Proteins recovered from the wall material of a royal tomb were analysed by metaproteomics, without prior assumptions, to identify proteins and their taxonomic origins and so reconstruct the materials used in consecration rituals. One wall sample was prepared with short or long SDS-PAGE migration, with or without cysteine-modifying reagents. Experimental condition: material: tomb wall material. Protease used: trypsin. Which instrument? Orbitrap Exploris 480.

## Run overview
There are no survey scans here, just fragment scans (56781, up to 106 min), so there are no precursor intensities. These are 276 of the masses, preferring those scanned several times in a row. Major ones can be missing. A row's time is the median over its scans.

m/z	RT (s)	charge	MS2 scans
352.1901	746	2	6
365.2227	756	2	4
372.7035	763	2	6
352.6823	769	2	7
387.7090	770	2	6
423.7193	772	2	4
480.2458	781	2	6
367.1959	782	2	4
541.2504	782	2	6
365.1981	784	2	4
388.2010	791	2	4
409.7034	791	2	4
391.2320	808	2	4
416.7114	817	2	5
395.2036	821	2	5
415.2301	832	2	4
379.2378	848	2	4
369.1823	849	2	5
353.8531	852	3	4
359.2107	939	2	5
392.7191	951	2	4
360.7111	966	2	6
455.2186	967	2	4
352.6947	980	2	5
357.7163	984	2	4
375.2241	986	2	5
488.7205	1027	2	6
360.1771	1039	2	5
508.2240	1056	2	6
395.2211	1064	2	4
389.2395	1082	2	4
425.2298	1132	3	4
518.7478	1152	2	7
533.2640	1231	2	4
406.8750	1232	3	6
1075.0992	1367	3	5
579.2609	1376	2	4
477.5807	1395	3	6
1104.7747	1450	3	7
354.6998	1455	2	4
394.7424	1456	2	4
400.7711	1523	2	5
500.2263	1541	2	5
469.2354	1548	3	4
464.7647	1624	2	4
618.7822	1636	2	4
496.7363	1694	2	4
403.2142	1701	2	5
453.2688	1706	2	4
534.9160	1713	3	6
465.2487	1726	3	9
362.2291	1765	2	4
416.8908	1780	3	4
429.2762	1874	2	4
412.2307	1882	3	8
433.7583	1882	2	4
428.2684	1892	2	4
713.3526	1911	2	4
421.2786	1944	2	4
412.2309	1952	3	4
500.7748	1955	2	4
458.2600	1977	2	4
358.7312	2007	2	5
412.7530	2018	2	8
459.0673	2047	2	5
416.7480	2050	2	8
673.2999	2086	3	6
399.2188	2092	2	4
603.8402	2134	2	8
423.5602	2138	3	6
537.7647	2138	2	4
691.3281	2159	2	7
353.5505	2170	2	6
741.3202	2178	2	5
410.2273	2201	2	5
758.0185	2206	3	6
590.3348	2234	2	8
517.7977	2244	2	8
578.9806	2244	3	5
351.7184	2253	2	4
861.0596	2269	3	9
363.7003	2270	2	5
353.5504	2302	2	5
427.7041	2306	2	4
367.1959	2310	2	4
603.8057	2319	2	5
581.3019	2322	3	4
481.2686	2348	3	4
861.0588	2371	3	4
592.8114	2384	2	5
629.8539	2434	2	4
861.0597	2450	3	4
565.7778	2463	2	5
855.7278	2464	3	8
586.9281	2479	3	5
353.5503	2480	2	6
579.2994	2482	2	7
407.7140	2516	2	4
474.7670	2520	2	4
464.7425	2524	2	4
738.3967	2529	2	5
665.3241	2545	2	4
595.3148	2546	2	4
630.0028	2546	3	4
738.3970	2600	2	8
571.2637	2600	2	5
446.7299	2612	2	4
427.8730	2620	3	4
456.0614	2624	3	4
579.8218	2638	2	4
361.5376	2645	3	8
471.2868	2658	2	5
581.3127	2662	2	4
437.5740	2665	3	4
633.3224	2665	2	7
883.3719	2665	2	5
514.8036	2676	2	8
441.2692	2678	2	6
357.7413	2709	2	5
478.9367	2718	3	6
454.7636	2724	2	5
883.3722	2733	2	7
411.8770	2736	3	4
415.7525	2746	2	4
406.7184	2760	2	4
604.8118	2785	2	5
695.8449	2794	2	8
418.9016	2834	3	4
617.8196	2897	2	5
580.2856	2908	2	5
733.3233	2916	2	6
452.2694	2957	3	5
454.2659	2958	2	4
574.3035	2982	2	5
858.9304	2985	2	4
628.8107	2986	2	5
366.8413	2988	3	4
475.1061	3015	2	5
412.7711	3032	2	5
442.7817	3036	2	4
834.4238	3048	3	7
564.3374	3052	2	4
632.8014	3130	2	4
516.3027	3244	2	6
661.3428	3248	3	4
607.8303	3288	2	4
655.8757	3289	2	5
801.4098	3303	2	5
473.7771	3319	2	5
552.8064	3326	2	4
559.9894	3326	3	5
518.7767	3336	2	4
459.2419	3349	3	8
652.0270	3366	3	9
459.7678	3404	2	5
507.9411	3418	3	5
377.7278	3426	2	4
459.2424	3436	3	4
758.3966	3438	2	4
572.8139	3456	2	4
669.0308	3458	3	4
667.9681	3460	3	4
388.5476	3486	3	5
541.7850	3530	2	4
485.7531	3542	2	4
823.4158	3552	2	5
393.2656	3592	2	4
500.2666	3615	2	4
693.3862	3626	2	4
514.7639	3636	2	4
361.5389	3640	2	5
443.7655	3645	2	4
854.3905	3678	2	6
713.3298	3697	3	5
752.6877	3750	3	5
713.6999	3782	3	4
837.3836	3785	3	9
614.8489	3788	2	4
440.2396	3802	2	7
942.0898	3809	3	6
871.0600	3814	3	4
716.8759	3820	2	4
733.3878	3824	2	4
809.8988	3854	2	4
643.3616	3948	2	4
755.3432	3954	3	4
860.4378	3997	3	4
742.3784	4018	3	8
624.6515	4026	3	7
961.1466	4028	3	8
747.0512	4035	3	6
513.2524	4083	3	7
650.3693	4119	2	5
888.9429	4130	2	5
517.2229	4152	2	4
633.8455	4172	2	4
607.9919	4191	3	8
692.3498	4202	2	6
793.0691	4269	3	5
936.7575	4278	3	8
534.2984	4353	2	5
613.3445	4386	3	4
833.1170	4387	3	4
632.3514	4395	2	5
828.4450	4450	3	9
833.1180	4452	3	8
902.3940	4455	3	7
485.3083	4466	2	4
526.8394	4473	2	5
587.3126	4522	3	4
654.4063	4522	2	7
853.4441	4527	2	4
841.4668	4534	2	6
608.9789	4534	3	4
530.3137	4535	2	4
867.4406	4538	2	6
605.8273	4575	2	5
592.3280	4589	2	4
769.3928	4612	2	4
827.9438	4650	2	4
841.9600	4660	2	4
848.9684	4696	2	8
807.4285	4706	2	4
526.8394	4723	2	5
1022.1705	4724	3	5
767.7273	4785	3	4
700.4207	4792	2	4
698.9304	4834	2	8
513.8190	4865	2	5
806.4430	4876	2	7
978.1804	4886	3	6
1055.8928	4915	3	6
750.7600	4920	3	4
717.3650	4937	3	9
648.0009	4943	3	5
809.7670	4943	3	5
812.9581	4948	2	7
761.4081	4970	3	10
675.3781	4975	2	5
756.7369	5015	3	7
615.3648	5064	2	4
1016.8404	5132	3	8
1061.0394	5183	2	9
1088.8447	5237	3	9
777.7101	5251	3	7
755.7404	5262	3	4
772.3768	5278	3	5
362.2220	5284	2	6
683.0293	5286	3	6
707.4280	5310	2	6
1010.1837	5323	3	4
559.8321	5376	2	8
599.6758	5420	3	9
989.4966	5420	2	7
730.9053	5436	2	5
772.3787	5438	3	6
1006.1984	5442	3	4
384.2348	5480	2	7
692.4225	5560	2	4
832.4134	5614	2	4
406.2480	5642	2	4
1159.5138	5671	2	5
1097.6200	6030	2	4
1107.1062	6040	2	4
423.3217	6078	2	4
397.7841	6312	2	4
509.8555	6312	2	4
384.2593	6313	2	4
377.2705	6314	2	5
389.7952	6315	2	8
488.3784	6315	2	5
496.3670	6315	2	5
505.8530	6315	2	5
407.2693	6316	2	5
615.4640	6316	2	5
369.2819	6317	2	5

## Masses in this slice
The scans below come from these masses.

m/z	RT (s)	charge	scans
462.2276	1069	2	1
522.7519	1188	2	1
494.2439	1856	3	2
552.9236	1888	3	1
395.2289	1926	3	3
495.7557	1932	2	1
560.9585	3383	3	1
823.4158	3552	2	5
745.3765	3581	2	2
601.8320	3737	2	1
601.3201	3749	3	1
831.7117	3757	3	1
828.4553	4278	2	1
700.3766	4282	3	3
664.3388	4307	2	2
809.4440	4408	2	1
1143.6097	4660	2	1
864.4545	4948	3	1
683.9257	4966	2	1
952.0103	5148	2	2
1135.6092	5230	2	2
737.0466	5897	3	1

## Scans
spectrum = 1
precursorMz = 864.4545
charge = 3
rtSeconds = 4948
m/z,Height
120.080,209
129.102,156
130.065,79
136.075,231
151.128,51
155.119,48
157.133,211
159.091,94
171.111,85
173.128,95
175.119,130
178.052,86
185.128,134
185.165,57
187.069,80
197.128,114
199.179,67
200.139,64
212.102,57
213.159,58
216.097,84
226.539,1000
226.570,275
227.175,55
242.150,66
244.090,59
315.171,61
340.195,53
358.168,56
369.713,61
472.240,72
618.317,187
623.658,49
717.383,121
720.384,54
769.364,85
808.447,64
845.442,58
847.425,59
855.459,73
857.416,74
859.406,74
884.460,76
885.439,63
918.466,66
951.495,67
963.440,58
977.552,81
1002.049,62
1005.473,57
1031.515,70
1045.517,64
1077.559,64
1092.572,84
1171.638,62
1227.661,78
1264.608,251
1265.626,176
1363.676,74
Suggested sequence: AITDAIGDKTQLVGDDLFVTNVER selected as M+1
P(correct): 90%
Matched peaks: {"175.119": "y1", "618.317": "y5", "717.383": "y6", "977.552": "y8", "1092.572": "y9", "1264.608": "y11", "1363.676": "y12", "185.128": "b2", "472.240": "b5", "1227.661": "b12", "847.425": "y7-NH3", "157.133": "a2", "242.150": "internal AIG", "120.080": "imm(F)"}

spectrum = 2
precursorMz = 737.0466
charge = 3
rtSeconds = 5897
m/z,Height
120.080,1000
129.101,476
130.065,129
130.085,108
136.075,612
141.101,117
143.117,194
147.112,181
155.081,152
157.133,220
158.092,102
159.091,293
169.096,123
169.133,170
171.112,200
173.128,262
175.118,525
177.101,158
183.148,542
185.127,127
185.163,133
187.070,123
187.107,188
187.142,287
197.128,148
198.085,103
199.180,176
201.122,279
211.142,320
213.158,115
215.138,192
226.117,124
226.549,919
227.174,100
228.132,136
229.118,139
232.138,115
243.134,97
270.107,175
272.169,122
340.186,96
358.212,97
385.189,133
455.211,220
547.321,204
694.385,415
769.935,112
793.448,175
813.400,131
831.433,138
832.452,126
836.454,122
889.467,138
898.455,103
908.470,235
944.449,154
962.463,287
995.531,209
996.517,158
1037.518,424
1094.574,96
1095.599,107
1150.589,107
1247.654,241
Suggested sequence: DVDKPFLM[Oxidation]PIEDVFTITGR
P(correct): 90%
Could also be: DVDKP[Oxidation]FLMPIEDVFTITGR, 10%
Same sequence; the site is what is uncertain.
Matched peaks for the leading candidate: {"175.118": "y1", "232.138": "y2", "547.321": "y5", "694.385": "y6", "793.448": "y7", "908.470": "y8", "1037.518": "y9", "1150.589": "y10", "1247.654": "y11", "962.463": "b8", "158.092": "y1-NH3", "898.455": "b8-CH4SO", "944.449": "b8-H2O", "187.107": "a2", "340.186": "internal PIE", "358.212": "internal PFL", "455.211": "internal PIED", "120.080": "imm(F)"}

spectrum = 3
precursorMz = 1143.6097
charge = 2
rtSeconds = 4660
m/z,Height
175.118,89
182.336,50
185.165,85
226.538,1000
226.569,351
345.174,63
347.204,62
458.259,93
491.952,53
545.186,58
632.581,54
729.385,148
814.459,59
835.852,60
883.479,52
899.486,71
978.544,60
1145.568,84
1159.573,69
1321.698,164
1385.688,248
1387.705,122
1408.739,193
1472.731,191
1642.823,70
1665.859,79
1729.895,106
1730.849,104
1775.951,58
Suggested sequence: IVSTGVSGLSPEIM[Oxidation]GLGPVEATR
P(correct): 90%
Matched peaks: {"175.118": "y1", "347.204": "y3", "729.385": "y7", "899.486": "y9", "1385.688": "y13", "1472.731": "y14", "1642.823": "y16", "1729.895": "y17", "458.259": "b5", "814.459": "b9", "1387.705": "b14", "1321.698": "y13-CH4SO", "1408.739": "y14-CH4SO", "1665.859": "y17-CH4SO", "883.479": "b10-H2O", "185.165": "a2", "345.174": "internal VSTG"}

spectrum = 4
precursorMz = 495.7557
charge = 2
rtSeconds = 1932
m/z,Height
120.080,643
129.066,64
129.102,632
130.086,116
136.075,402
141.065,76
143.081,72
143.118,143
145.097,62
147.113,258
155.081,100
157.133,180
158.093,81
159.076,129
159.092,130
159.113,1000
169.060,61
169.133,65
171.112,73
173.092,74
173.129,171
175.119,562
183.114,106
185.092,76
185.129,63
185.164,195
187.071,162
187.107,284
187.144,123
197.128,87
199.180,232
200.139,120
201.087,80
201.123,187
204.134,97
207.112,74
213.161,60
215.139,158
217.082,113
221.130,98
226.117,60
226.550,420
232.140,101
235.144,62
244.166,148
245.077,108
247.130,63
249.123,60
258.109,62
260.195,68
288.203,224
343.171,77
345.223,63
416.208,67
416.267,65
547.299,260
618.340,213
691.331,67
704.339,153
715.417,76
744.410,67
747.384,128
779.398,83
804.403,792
Suggested sequence: SVGEAMALGR
P(correct): 50%
Could also be: SVGEAMAIGR, 50%
Mass alone cannot separate the I and L versions.
Matched peaks for the leading candidate: {"175.119": "y1", "232.140": "y2", "345.223": "y3", "416.267": "y4", "547.299": "y5", "618.340": "y6", "747.384": "y7", "804.403": "y8", "187.107": "b2", "158.093": "y1-NH3", "226.117": "b3-H2O", "159.113": "a2", "258.109": "internal GEA"}

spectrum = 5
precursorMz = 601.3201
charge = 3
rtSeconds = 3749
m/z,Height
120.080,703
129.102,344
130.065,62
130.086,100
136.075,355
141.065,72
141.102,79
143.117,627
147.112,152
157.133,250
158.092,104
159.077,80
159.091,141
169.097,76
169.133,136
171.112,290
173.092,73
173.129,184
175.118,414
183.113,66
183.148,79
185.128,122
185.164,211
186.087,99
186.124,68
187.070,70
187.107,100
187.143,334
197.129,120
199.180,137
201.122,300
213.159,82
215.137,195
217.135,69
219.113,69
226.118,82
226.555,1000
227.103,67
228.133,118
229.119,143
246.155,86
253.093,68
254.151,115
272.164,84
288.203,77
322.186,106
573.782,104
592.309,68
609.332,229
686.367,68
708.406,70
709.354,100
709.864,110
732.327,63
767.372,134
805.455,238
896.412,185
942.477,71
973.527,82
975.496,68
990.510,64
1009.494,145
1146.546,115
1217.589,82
Suggested sequence: GITISIAHVE[Methyl]YQTEAR
P(correct): 40%
Matched peaks: {"175.118": "y1", "246.155": "y2", "767.372": "y6", "1009.494": "y8", "1146.546": "y9", "573.782": "y9++", "1217.589": "y10", "709.354": "y12++", "171.112": "b2", "272.164": "b3", "158.092": "y1-NH3", "254.151": "b3-H2O", "143.117": "a2", "322.186": "internal IAH", "136.075": "imm(Y)"}

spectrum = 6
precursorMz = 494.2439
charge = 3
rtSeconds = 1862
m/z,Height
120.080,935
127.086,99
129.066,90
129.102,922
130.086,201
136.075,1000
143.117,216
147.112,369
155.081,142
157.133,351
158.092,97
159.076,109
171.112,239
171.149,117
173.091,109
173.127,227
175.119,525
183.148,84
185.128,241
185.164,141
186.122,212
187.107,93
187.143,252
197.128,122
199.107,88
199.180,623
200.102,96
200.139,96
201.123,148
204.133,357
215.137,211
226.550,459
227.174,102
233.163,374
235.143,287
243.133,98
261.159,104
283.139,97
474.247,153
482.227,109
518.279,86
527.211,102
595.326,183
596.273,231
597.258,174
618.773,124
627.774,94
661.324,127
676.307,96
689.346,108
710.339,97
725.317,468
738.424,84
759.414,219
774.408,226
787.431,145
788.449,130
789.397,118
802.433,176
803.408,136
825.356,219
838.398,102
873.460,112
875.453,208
Suggested sequence: LIEDGKDIDYDGK
P(correct): 99%
Matched peaks: {"147.112": "y1", "204.133": "y2", "482.227": "y4", "597.258": "y5", "710.339": "y6", "825.356": "y7", "627.774": "y11++", "227.174": "b2", "129.102": "y1-H2O", "130.086": "y1-NH3", "186.122": "y2-H2O", "187.107": "y2-NH3", "618.773": "y11-H2O++", "199.180": "a2", "136.075": "imm(Y)"}

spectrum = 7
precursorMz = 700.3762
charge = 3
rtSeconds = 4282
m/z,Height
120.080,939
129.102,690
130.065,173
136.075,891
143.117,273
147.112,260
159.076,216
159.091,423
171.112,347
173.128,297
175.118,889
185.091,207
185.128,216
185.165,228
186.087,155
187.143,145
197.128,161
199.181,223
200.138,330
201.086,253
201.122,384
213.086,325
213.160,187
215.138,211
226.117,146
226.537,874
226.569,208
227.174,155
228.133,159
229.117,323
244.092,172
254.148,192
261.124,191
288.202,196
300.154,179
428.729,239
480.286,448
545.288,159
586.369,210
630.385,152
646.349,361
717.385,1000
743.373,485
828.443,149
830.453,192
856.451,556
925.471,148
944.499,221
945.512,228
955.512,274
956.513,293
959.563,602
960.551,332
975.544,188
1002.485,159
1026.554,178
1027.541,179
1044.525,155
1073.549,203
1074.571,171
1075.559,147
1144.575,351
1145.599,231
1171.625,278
Suggested sequence: KAETNAQLVAENIATQLER
P(correct): 99%
Matched peaks: {"175.118": "y1", "646.349": "y5", "717.385": "y6", "830.453": "y7", "944.499": "y8", "1073.549": "y9", "1144.575": "y10", "200.138": "b2", "743.373": "b7", "856.451": "b8", "428.729": "b8++", "955.512": "b9", "1026.554": "b10", "300.154": "internal VAE", "956.513": "b9 13C"}

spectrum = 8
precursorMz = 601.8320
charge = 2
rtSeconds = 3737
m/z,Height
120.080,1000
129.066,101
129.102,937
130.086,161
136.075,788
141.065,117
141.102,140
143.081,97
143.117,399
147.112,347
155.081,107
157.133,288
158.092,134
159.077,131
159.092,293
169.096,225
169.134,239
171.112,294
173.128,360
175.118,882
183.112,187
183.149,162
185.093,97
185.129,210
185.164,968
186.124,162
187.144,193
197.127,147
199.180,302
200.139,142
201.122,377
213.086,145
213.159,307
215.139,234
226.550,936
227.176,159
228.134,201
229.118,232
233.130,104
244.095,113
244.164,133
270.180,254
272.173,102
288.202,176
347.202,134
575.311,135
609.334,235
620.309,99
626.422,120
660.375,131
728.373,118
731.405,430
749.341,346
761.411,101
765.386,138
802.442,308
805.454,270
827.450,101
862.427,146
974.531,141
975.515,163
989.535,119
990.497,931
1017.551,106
Suggested sequence: VIGMAGVLDTAR
P(correct): 99%
Matched peaks: {"175.118": "y1", "347.202": "y3", "575.311": "y5", "731.405": "y7", "802.442": "y8", "990.497": "y10", "213.159": "b2", "270.180": "b3", "158.092": "y1-NH3", "185.164": "a2", "228.134": "internal AGV"}

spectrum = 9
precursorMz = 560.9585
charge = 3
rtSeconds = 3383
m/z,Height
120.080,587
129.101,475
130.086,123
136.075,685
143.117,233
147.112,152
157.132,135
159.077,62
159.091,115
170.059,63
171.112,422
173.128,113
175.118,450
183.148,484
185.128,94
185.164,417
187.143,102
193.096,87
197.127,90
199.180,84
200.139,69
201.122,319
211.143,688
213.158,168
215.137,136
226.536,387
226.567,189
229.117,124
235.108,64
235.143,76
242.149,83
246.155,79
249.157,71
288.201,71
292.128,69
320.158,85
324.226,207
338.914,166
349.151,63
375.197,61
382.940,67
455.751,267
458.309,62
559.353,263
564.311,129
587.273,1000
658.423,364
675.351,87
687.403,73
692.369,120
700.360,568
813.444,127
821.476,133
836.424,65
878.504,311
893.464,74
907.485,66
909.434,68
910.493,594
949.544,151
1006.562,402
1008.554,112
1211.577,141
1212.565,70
Suggested sequence: ALEGTDISAIKSAM[Oxidation]EK selected as M+1
P(correct): 30%
Matched peaks: {"147.112": "y1", "893.464": "y8", "185.128": "b2", "587.273": "b6", "700.360": "b7", "129.101": "y1-H2O", "130.086": "y1-NH3", "157.132": "a2"}

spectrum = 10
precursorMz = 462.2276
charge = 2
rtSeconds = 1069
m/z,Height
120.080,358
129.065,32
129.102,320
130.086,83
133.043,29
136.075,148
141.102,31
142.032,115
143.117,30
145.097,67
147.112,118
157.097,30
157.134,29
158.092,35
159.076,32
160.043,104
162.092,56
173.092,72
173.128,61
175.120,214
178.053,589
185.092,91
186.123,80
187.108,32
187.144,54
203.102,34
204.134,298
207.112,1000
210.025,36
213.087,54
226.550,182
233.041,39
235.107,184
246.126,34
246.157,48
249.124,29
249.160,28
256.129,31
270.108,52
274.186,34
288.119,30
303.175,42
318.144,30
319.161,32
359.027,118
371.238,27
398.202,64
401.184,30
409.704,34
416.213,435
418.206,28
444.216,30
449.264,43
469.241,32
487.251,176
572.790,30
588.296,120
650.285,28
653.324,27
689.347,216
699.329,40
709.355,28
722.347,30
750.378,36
Suggested sequence: SFTTAPDGK
P(correct): 99%
Matched peaks: {"147.112": "y1", "204.134": "y2", "319.161": "y3", "416.213": "y4", "487.251": "y5", "588.296": "y6", "689.347": "y7", "235.107": "b2", "129.102": "y1-H2O", "130.086": "y1-NH3", "186.123": "y2-H2O", "187.108": "y2-NH3", "398.202": "y4-H2O", "469.241": "y5-H2O", "409.704": "y8-H2O++", "318.144": "b3-H2O", "207.112": "a2", "145.097": "internal TA-CO", "173.092": "internal TA", "185.092": "internal PD-CO", "203.102": "internal TT", "213.087": "internal PD", "249.124": "internal FT", "270.108": "internal PDG", "120.080": "imm(F)"}

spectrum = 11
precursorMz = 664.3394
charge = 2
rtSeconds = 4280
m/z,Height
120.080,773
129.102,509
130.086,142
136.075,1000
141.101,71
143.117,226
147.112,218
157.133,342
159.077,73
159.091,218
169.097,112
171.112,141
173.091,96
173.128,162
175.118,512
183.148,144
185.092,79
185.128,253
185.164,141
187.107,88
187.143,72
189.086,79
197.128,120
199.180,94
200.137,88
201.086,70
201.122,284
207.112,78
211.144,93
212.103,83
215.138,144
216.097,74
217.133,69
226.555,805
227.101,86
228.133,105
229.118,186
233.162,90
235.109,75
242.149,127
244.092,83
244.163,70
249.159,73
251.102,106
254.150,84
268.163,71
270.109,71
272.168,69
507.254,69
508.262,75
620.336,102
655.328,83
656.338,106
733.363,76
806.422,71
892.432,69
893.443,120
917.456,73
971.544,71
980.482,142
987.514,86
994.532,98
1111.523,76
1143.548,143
Suggested sequence: LAYSSWLTMQK
P(correct): 99%
Matched peaks: {"147.112": "y1", "507.254": "y4", "620.336": "y5", "806.422": "y6", "893.443": "y7", "980.482": "y8", "1143.548": "y9", "185.128": "b2", "129.102": "y1-H2O", "130.086": "y1-NH3", "157.133": "a2", "655.328": "prec-H2O++", "136.075": "imm(Y)", "159.091": "imm(W)"}

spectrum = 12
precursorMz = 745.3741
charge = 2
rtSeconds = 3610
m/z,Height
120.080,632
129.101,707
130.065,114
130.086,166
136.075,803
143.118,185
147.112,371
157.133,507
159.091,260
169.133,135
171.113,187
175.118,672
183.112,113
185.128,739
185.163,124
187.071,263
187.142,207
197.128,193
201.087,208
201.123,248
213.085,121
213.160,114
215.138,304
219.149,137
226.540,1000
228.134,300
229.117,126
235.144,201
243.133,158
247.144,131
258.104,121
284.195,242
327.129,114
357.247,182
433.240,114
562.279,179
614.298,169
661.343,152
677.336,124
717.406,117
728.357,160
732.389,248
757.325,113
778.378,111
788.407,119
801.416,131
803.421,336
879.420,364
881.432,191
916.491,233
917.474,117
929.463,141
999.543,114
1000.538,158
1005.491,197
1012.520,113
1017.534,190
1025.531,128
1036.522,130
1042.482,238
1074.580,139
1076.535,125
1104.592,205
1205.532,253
Suggested sequence: ALVYYTTSWQEK selected as M+1
P(correct): 99%
Matched peaks: {"147.112": "y1", "778.378": "y6", "879.420": "y7", "1042.482": "y8", "1205.532": "y9", "185.128": "b2", "284.195": "b3", "129.101": "y1-H2O", "130.086": "y1-NH3", "881.432": "b8-H2O", "157.133": "a2", "136.075": "imm(Y)", "159.091": "imm(W)"}

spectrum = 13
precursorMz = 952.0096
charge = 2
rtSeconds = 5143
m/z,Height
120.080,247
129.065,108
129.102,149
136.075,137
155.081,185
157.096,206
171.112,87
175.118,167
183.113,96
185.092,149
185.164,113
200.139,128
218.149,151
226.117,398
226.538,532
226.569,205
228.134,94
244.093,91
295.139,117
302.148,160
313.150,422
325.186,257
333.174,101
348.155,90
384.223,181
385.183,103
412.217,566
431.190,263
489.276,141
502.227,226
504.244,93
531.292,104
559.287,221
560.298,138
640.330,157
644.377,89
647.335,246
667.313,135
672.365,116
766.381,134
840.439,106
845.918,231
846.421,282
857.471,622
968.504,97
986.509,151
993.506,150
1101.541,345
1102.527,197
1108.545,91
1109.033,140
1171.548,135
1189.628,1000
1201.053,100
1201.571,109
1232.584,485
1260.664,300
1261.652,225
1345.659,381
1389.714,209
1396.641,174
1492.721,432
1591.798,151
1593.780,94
Suggested sequence: LVPGFEAPVNLVYSQRN
P(correct): 99%
Matched peaks: {"667.313": "y5", "766.381": "y6", "993.506": "y8", "1189.628": "y10", "1260.664": "y11", "1389.714": "y12", "185.164": "a2", "302.148": "internal PGF", "348.155": "internal FEA", "431.190": "internal PGFE", "502.227": "internal PGFEA", "120.080": "imm(F)", "136.075": "imm(Y)"}

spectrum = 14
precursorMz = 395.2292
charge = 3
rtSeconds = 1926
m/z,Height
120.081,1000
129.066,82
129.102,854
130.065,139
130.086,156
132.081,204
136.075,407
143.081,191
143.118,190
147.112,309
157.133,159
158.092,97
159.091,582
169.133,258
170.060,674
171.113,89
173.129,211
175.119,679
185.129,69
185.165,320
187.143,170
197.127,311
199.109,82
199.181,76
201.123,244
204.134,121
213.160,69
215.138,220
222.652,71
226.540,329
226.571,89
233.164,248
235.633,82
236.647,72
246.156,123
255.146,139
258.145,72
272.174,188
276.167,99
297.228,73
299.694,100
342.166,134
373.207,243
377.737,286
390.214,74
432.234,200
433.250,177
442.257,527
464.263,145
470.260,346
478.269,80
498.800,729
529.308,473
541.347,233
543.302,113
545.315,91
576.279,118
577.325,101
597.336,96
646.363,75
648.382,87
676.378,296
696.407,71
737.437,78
Suggested sequence: WLEGRPVVAR selected as M+1
P(correct): 50%
Could also be: WIEGRPVVAR selected as M+1, 50%
Mass alone cannot separate the I and L versions.
Matched peaks for the leading candidate: {"175.119": "y1", "246.156": "y2", "222.652": "y4++", "541.347": "y5", "377.737": "y7++", "442.257": "y8++", "498.800": "y9++", "158.092": "y1-NH3", "737.437": "y7-NH3", "433.250": "y8-H2O++", "272.174": "a2", "159.091": "imm(W)"}

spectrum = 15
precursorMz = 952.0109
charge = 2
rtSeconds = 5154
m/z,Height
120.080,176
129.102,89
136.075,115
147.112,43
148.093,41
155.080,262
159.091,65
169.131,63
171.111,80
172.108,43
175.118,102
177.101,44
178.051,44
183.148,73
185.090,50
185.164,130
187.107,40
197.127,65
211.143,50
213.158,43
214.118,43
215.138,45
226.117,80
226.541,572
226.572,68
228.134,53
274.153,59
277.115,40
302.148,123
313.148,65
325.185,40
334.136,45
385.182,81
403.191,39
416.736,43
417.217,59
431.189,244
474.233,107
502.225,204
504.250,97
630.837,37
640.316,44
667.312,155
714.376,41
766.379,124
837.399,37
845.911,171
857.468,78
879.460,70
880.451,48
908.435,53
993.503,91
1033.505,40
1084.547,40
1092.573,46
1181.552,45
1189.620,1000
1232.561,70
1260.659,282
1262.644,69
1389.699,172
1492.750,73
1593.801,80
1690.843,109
Same precursor as scan 13 and at about the same time. The peaks in common include that scan's y5, y6, y8, y10, y11 and y12.
Suggested sequence: LVPGFEAPVNLVYSQRN
P(correct): 99%
Matched peaks: {"417.217": "y3", "504.250": "y4", "667.312": "y5", "766.379": "y6", "879.460": "y7", "993.503": "y8", "1092.573": "y9", "1189.620": "y10", "1260.659": "y11", "630.837": "y11++", "1389.699": "y12", "1593.801": "y14", "1690.843": "y15", "213.158": "b2", "714.376": "b7", "185.164": "a2", "155.080": "internal PG", "169.131": "internal VP-CO", "197.127": "internal VP", "214.118": "internal VN", "228.134": "internal NL", "277.115": "internal FE", "302.148": "internal PGF", "334.136": "internal GFE", "431.189": "internal PGFE", "502.225": "internal PGFEA", "120.080": "imm(F)", "136.075": "imm(Y)"}

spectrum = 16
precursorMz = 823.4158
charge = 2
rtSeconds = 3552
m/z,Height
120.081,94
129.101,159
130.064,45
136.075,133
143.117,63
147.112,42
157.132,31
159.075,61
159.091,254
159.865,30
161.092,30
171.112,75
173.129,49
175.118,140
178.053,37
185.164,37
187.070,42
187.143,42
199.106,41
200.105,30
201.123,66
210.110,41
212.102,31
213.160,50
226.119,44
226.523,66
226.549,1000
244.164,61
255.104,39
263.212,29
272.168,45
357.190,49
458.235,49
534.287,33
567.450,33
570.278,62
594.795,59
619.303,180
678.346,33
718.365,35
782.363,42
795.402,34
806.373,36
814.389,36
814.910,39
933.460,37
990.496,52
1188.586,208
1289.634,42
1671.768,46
Suggested sequence: VAWTPTGTNVPDYPK
P(correct): 99%
Matched peaks: {"147.112": "y1", "244.164": "y2", "619.303": "y5", "718.365": "y6", "933.460": "y8", "990.496": "y9", "1188.586": "y11", "594.795": "y11++", "1289.634": "y12", "171.112": "b2", "357.190": "b3", "458.235": "b4", "129.101": "y1-H2O", "143.117": "a2", "814.910": "prec-NH3++", "136.075": "imm(Y)", "159.091": "imm(W)"}

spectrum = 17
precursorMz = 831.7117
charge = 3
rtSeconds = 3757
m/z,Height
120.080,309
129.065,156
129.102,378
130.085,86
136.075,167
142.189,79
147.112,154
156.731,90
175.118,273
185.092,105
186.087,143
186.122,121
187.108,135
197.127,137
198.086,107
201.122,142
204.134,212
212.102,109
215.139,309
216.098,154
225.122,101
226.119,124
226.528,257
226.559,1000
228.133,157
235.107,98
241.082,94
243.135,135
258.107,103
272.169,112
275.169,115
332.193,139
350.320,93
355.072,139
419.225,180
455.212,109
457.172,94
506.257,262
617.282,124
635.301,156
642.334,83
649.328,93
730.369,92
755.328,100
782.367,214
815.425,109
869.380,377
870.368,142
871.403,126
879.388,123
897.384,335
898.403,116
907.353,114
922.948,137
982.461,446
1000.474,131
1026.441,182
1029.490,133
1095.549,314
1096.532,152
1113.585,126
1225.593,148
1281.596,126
Suggested sequence: EIETYHNLLEGGQ[Ammonia-loss]EDFESSGAGK
P(correct): 35%
Matched peaks: {"147.112": "y1", "204.134": "y2", "275.169": "y3", "332.193": "y4", "419.225": "y5", "506.257": "y6", "635.301": "y7", "782.367": "y8", "897.384": "y9", "1026.441": "y10", "243.135": "b2", "1000.474": "b8", "129.102": "y1-H2O", "130.085": "y1-NH3", "186.122": "y2-H2O", "187.108": "y2-NH3", "617.282": "y7-H2O", "879.388": "y9-H2O", "225.122": "b2-H2O", "455.212": "b4-H2O", "755.328": "b6-H2O", "869.380": "b7-H2O", "870.368": "b7-NH3", "982.461": "b8-H2O", "1095.549": "b9-H2O", "1096.532": "b9-NH3", "1225.593": "b10-NH3", "1281.596": "b11-H2O", "215.139": "a2", "129.065": "internal GA", "186.087": "internal GAG", "198.086": "internal SGA-H2O", "216.098": "internal SGA", "228.133": "internal NL", "241.082": "internal Q[Ammonia-loss]E", "120.080": "imm(F)", "136.075": "imm(Y)"}

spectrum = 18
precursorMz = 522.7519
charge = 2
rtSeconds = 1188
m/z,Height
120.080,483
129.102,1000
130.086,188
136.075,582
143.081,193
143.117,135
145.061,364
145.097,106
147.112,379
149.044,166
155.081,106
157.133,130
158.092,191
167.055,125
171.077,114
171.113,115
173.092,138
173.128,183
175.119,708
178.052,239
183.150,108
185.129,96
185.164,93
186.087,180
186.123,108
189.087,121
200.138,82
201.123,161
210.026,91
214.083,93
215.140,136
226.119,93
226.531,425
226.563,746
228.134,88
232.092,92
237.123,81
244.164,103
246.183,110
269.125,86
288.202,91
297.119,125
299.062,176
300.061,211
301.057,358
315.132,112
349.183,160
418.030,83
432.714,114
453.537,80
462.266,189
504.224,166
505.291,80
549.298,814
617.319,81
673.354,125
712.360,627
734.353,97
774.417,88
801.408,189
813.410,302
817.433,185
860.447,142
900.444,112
Suggested sequence: SGSTYSLSSR
P(correct): 99%
Matched peaks: {"175.119": "y1", "349.183": "y3", "462.266": "y4", "549.298": "y5", "712.360": "y6", "813.410": "y7", "900.444": "y8", "145.061": "b2", "232.092": "b3", "158.092": "y1-NH3", "214.083": "b3-H2O", "315.132": "b4-H2O", "136.075": "imm(Y)"}

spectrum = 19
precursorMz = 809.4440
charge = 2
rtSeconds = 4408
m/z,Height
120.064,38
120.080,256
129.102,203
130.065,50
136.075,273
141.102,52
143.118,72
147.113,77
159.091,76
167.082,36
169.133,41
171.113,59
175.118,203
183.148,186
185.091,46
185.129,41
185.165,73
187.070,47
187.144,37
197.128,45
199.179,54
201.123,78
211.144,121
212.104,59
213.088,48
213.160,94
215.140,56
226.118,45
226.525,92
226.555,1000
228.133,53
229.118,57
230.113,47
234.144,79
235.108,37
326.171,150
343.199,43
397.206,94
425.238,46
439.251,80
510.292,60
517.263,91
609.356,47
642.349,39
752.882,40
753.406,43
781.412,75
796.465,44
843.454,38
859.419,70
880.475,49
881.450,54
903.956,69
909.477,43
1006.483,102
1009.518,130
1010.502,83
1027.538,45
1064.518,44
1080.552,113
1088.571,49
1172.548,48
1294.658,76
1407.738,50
Suggested sequence: IPIDVAEGDVVIYSK
P(correct): 99%
Matched peaks: {"147.113": "y1", "234.144": "y2", "397.206": "y3", "510.292": "y4", "880.475": "y8", "1080.552": "y10", "1294.658": "y12", "1407.738": "y13", "211.144": "b2", "439.251": "b4", "609.356": "b6", "1009.518": "b10", "129.102": "y1-H2O", "183.148": "a2", "326.171": "internal PID", "425.238": "internal PIDV", "136.075": "imm(Y)"}

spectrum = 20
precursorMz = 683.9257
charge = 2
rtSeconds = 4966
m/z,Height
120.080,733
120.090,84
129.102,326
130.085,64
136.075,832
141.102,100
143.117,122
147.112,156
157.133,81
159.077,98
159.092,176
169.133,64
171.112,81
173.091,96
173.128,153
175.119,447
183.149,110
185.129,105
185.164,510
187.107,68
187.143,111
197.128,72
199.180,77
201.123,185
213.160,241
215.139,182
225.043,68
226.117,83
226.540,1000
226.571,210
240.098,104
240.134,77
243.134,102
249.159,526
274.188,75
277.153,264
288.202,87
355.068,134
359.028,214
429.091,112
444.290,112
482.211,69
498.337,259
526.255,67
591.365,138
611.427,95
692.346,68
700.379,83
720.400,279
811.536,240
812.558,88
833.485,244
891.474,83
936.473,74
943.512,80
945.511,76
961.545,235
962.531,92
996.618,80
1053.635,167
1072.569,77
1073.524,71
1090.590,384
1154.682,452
Suggested sequence: VITGGQSLLPLLR
P(correct): 99%
Matched peaks: {"175.119": "y1", "288.202": "y2", "498.337": "y4", "611.427": "y5", "811.536": "y7", "996.618": "y9", "1053.635": "y10", "1154.682": "y11", "213.160": "b2", "185.164": "a2"}

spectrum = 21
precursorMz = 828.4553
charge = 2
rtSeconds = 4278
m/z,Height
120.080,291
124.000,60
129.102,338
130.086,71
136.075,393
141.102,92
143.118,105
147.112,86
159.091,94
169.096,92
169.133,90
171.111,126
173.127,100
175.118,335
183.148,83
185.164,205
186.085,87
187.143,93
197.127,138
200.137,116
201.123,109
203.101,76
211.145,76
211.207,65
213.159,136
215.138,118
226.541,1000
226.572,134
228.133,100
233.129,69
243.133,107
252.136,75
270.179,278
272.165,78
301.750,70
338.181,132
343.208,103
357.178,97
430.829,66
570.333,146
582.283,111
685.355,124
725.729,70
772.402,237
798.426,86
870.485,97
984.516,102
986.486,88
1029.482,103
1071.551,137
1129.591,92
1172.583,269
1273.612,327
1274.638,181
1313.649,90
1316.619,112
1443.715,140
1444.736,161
Suggested sequence: VLGLTTSDALDGAVAPR
P(correct): 99%
Matched peaks: {"175.118": "y1", "272.165": "y2", "343.208": "y3", "570.333": "y6", "685.355": "y7", "984.516": "y10", "1071.551": "y11", "1172.583": "y12", "1273.612": "y13", "1443.715": "y15", "213.159": "b2", "270.179": "b3", "185.164": "a2", "228.133": "internal GAV", "357.178": "internal ALDG"}

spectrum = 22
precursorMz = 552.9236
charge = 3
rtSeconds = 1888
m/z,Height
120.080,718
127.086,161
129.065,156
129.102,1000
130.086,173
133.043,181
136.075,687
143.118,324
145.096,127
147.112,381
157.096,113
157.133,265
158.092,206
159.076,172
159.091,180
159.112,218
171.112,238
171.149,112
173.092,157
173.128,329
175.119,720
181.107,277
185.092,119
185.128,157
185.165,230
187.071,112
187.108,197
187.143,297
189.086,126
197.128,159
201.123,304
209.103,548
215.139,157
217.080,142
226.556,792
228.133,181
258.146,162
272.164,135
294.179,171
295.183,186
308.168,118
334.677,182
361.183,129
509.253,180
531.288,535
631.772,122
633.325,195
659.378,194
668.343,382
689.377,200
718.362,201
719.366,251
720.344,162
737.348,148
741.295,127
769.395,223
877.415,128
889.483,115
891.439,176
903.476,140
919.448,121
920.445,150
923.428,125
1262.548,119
Suggested sequence: HASVAC[Carbamidomethyl]DFTHGLGER
P(correct): 99%
Matched peaks: {"175.119": "y1", "361.183": "y3", "531.288": "y5", "668.343": "y6", "334.677": "y6++", "769.395": "y7", "1262.548": "y11", "209.103": "b2", "741.295": "b7", "158.092": "y1-NH3", "181.107": "a2", "228.133": "internal GLG", "258.146": "internal ASV", "308.168": "internal HGL", "120.080": "imm(F)", "133.043": "imm(C(cam))"}

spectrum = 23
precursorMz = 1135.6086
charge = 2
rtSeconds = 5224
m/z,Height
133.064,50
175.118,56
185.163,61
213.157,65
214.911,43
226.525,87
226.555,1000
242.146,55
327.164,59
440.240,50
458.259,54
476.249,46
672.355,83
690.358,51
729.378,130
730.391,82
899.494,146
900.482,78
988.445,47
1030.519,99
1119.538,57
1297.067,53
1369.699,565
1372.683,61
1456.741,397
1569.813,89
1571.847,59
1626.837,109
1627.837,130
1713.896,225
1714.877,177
Compared with scan 3, this peptide measures about 16.00 Da lighter. Shared peaks include that scan's b5, y1, y7 and y9. Shifted by that mass: that scan's y13 to 1369.699, y14 to 1456.741, y16 to 1626.837, y17 to 1713.896.
Suggested sequence: IVSTGVSGLSPEIMGLGPVEATR
P(correct): 99%
Matched peaks: {"175.118": "y1", "476.249": "y4", "672.355": "y6", "729.378": "y7", "899.494": "y9", "1030.519": "y10", "1369.699": "y13", "1456.741": "y14", "1569.813": "y15", "1626.837": "y16", "1713.896": "y17", "213.157": "b2", "458.259": "b5", "440.240": "b5-H2O", "185.163": "a2", "1627.837": "y16 13C"}

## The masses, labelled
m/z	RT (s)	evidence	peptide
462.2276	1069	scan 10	SFTTAPDGK
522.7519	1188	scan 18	SGSTYSLSSR
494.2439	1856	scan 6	LIEDGKDIDYDGK
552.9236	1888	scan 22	HASVAC[Carbamidomethyl]DFTHGLGER
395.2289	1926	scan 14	WLEGRPVVAR selected as M+1 (I or L uncertain)
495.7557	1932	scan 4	SVGEAMALGR (I or L uncertain)
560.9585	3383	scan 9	ALEGTDISAIKSAM[Oxidation]EK selected as M+1 (only a guess)
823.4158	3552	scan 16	VAWTPTGTNVPDYPK
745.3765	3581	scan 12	ALVYYTTSWQEK selected as M+1
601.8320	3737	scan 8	VIGMAGVLDTAR
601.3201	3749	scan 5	GITISIAHVE[Methyl]YQTEAR (only a guess)
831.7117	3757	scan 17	EIETYHNLLEGGQ[Ammonia-loss]EDFESSGAGK (only a guess)
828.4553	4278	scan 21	VLGLTTSDALDGAVAPR
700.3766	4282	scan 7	KAETNAQLVAENIATQLER
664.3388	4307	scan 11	LAYSSWLTMQK
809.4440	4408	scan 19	IPIDVAEGDVVIYSK
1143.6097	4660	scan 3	IVSTGVSGLSPEIM[Oxidation]GLGPVEATR
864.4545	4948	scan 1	AITDAIGDKTQLVGDDLFVTNVER selected as M+1
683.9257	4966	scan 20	VITGGQSLLPLLR
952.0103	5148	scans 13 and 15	LVPGFEAPVNLVYSQRN
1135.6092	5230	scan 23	IVSTGVSGLSPEIMGLGPVEATR
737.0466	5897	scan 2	DVDKPFLM[Oxidation]PIEDVFTITGR (site uncertain)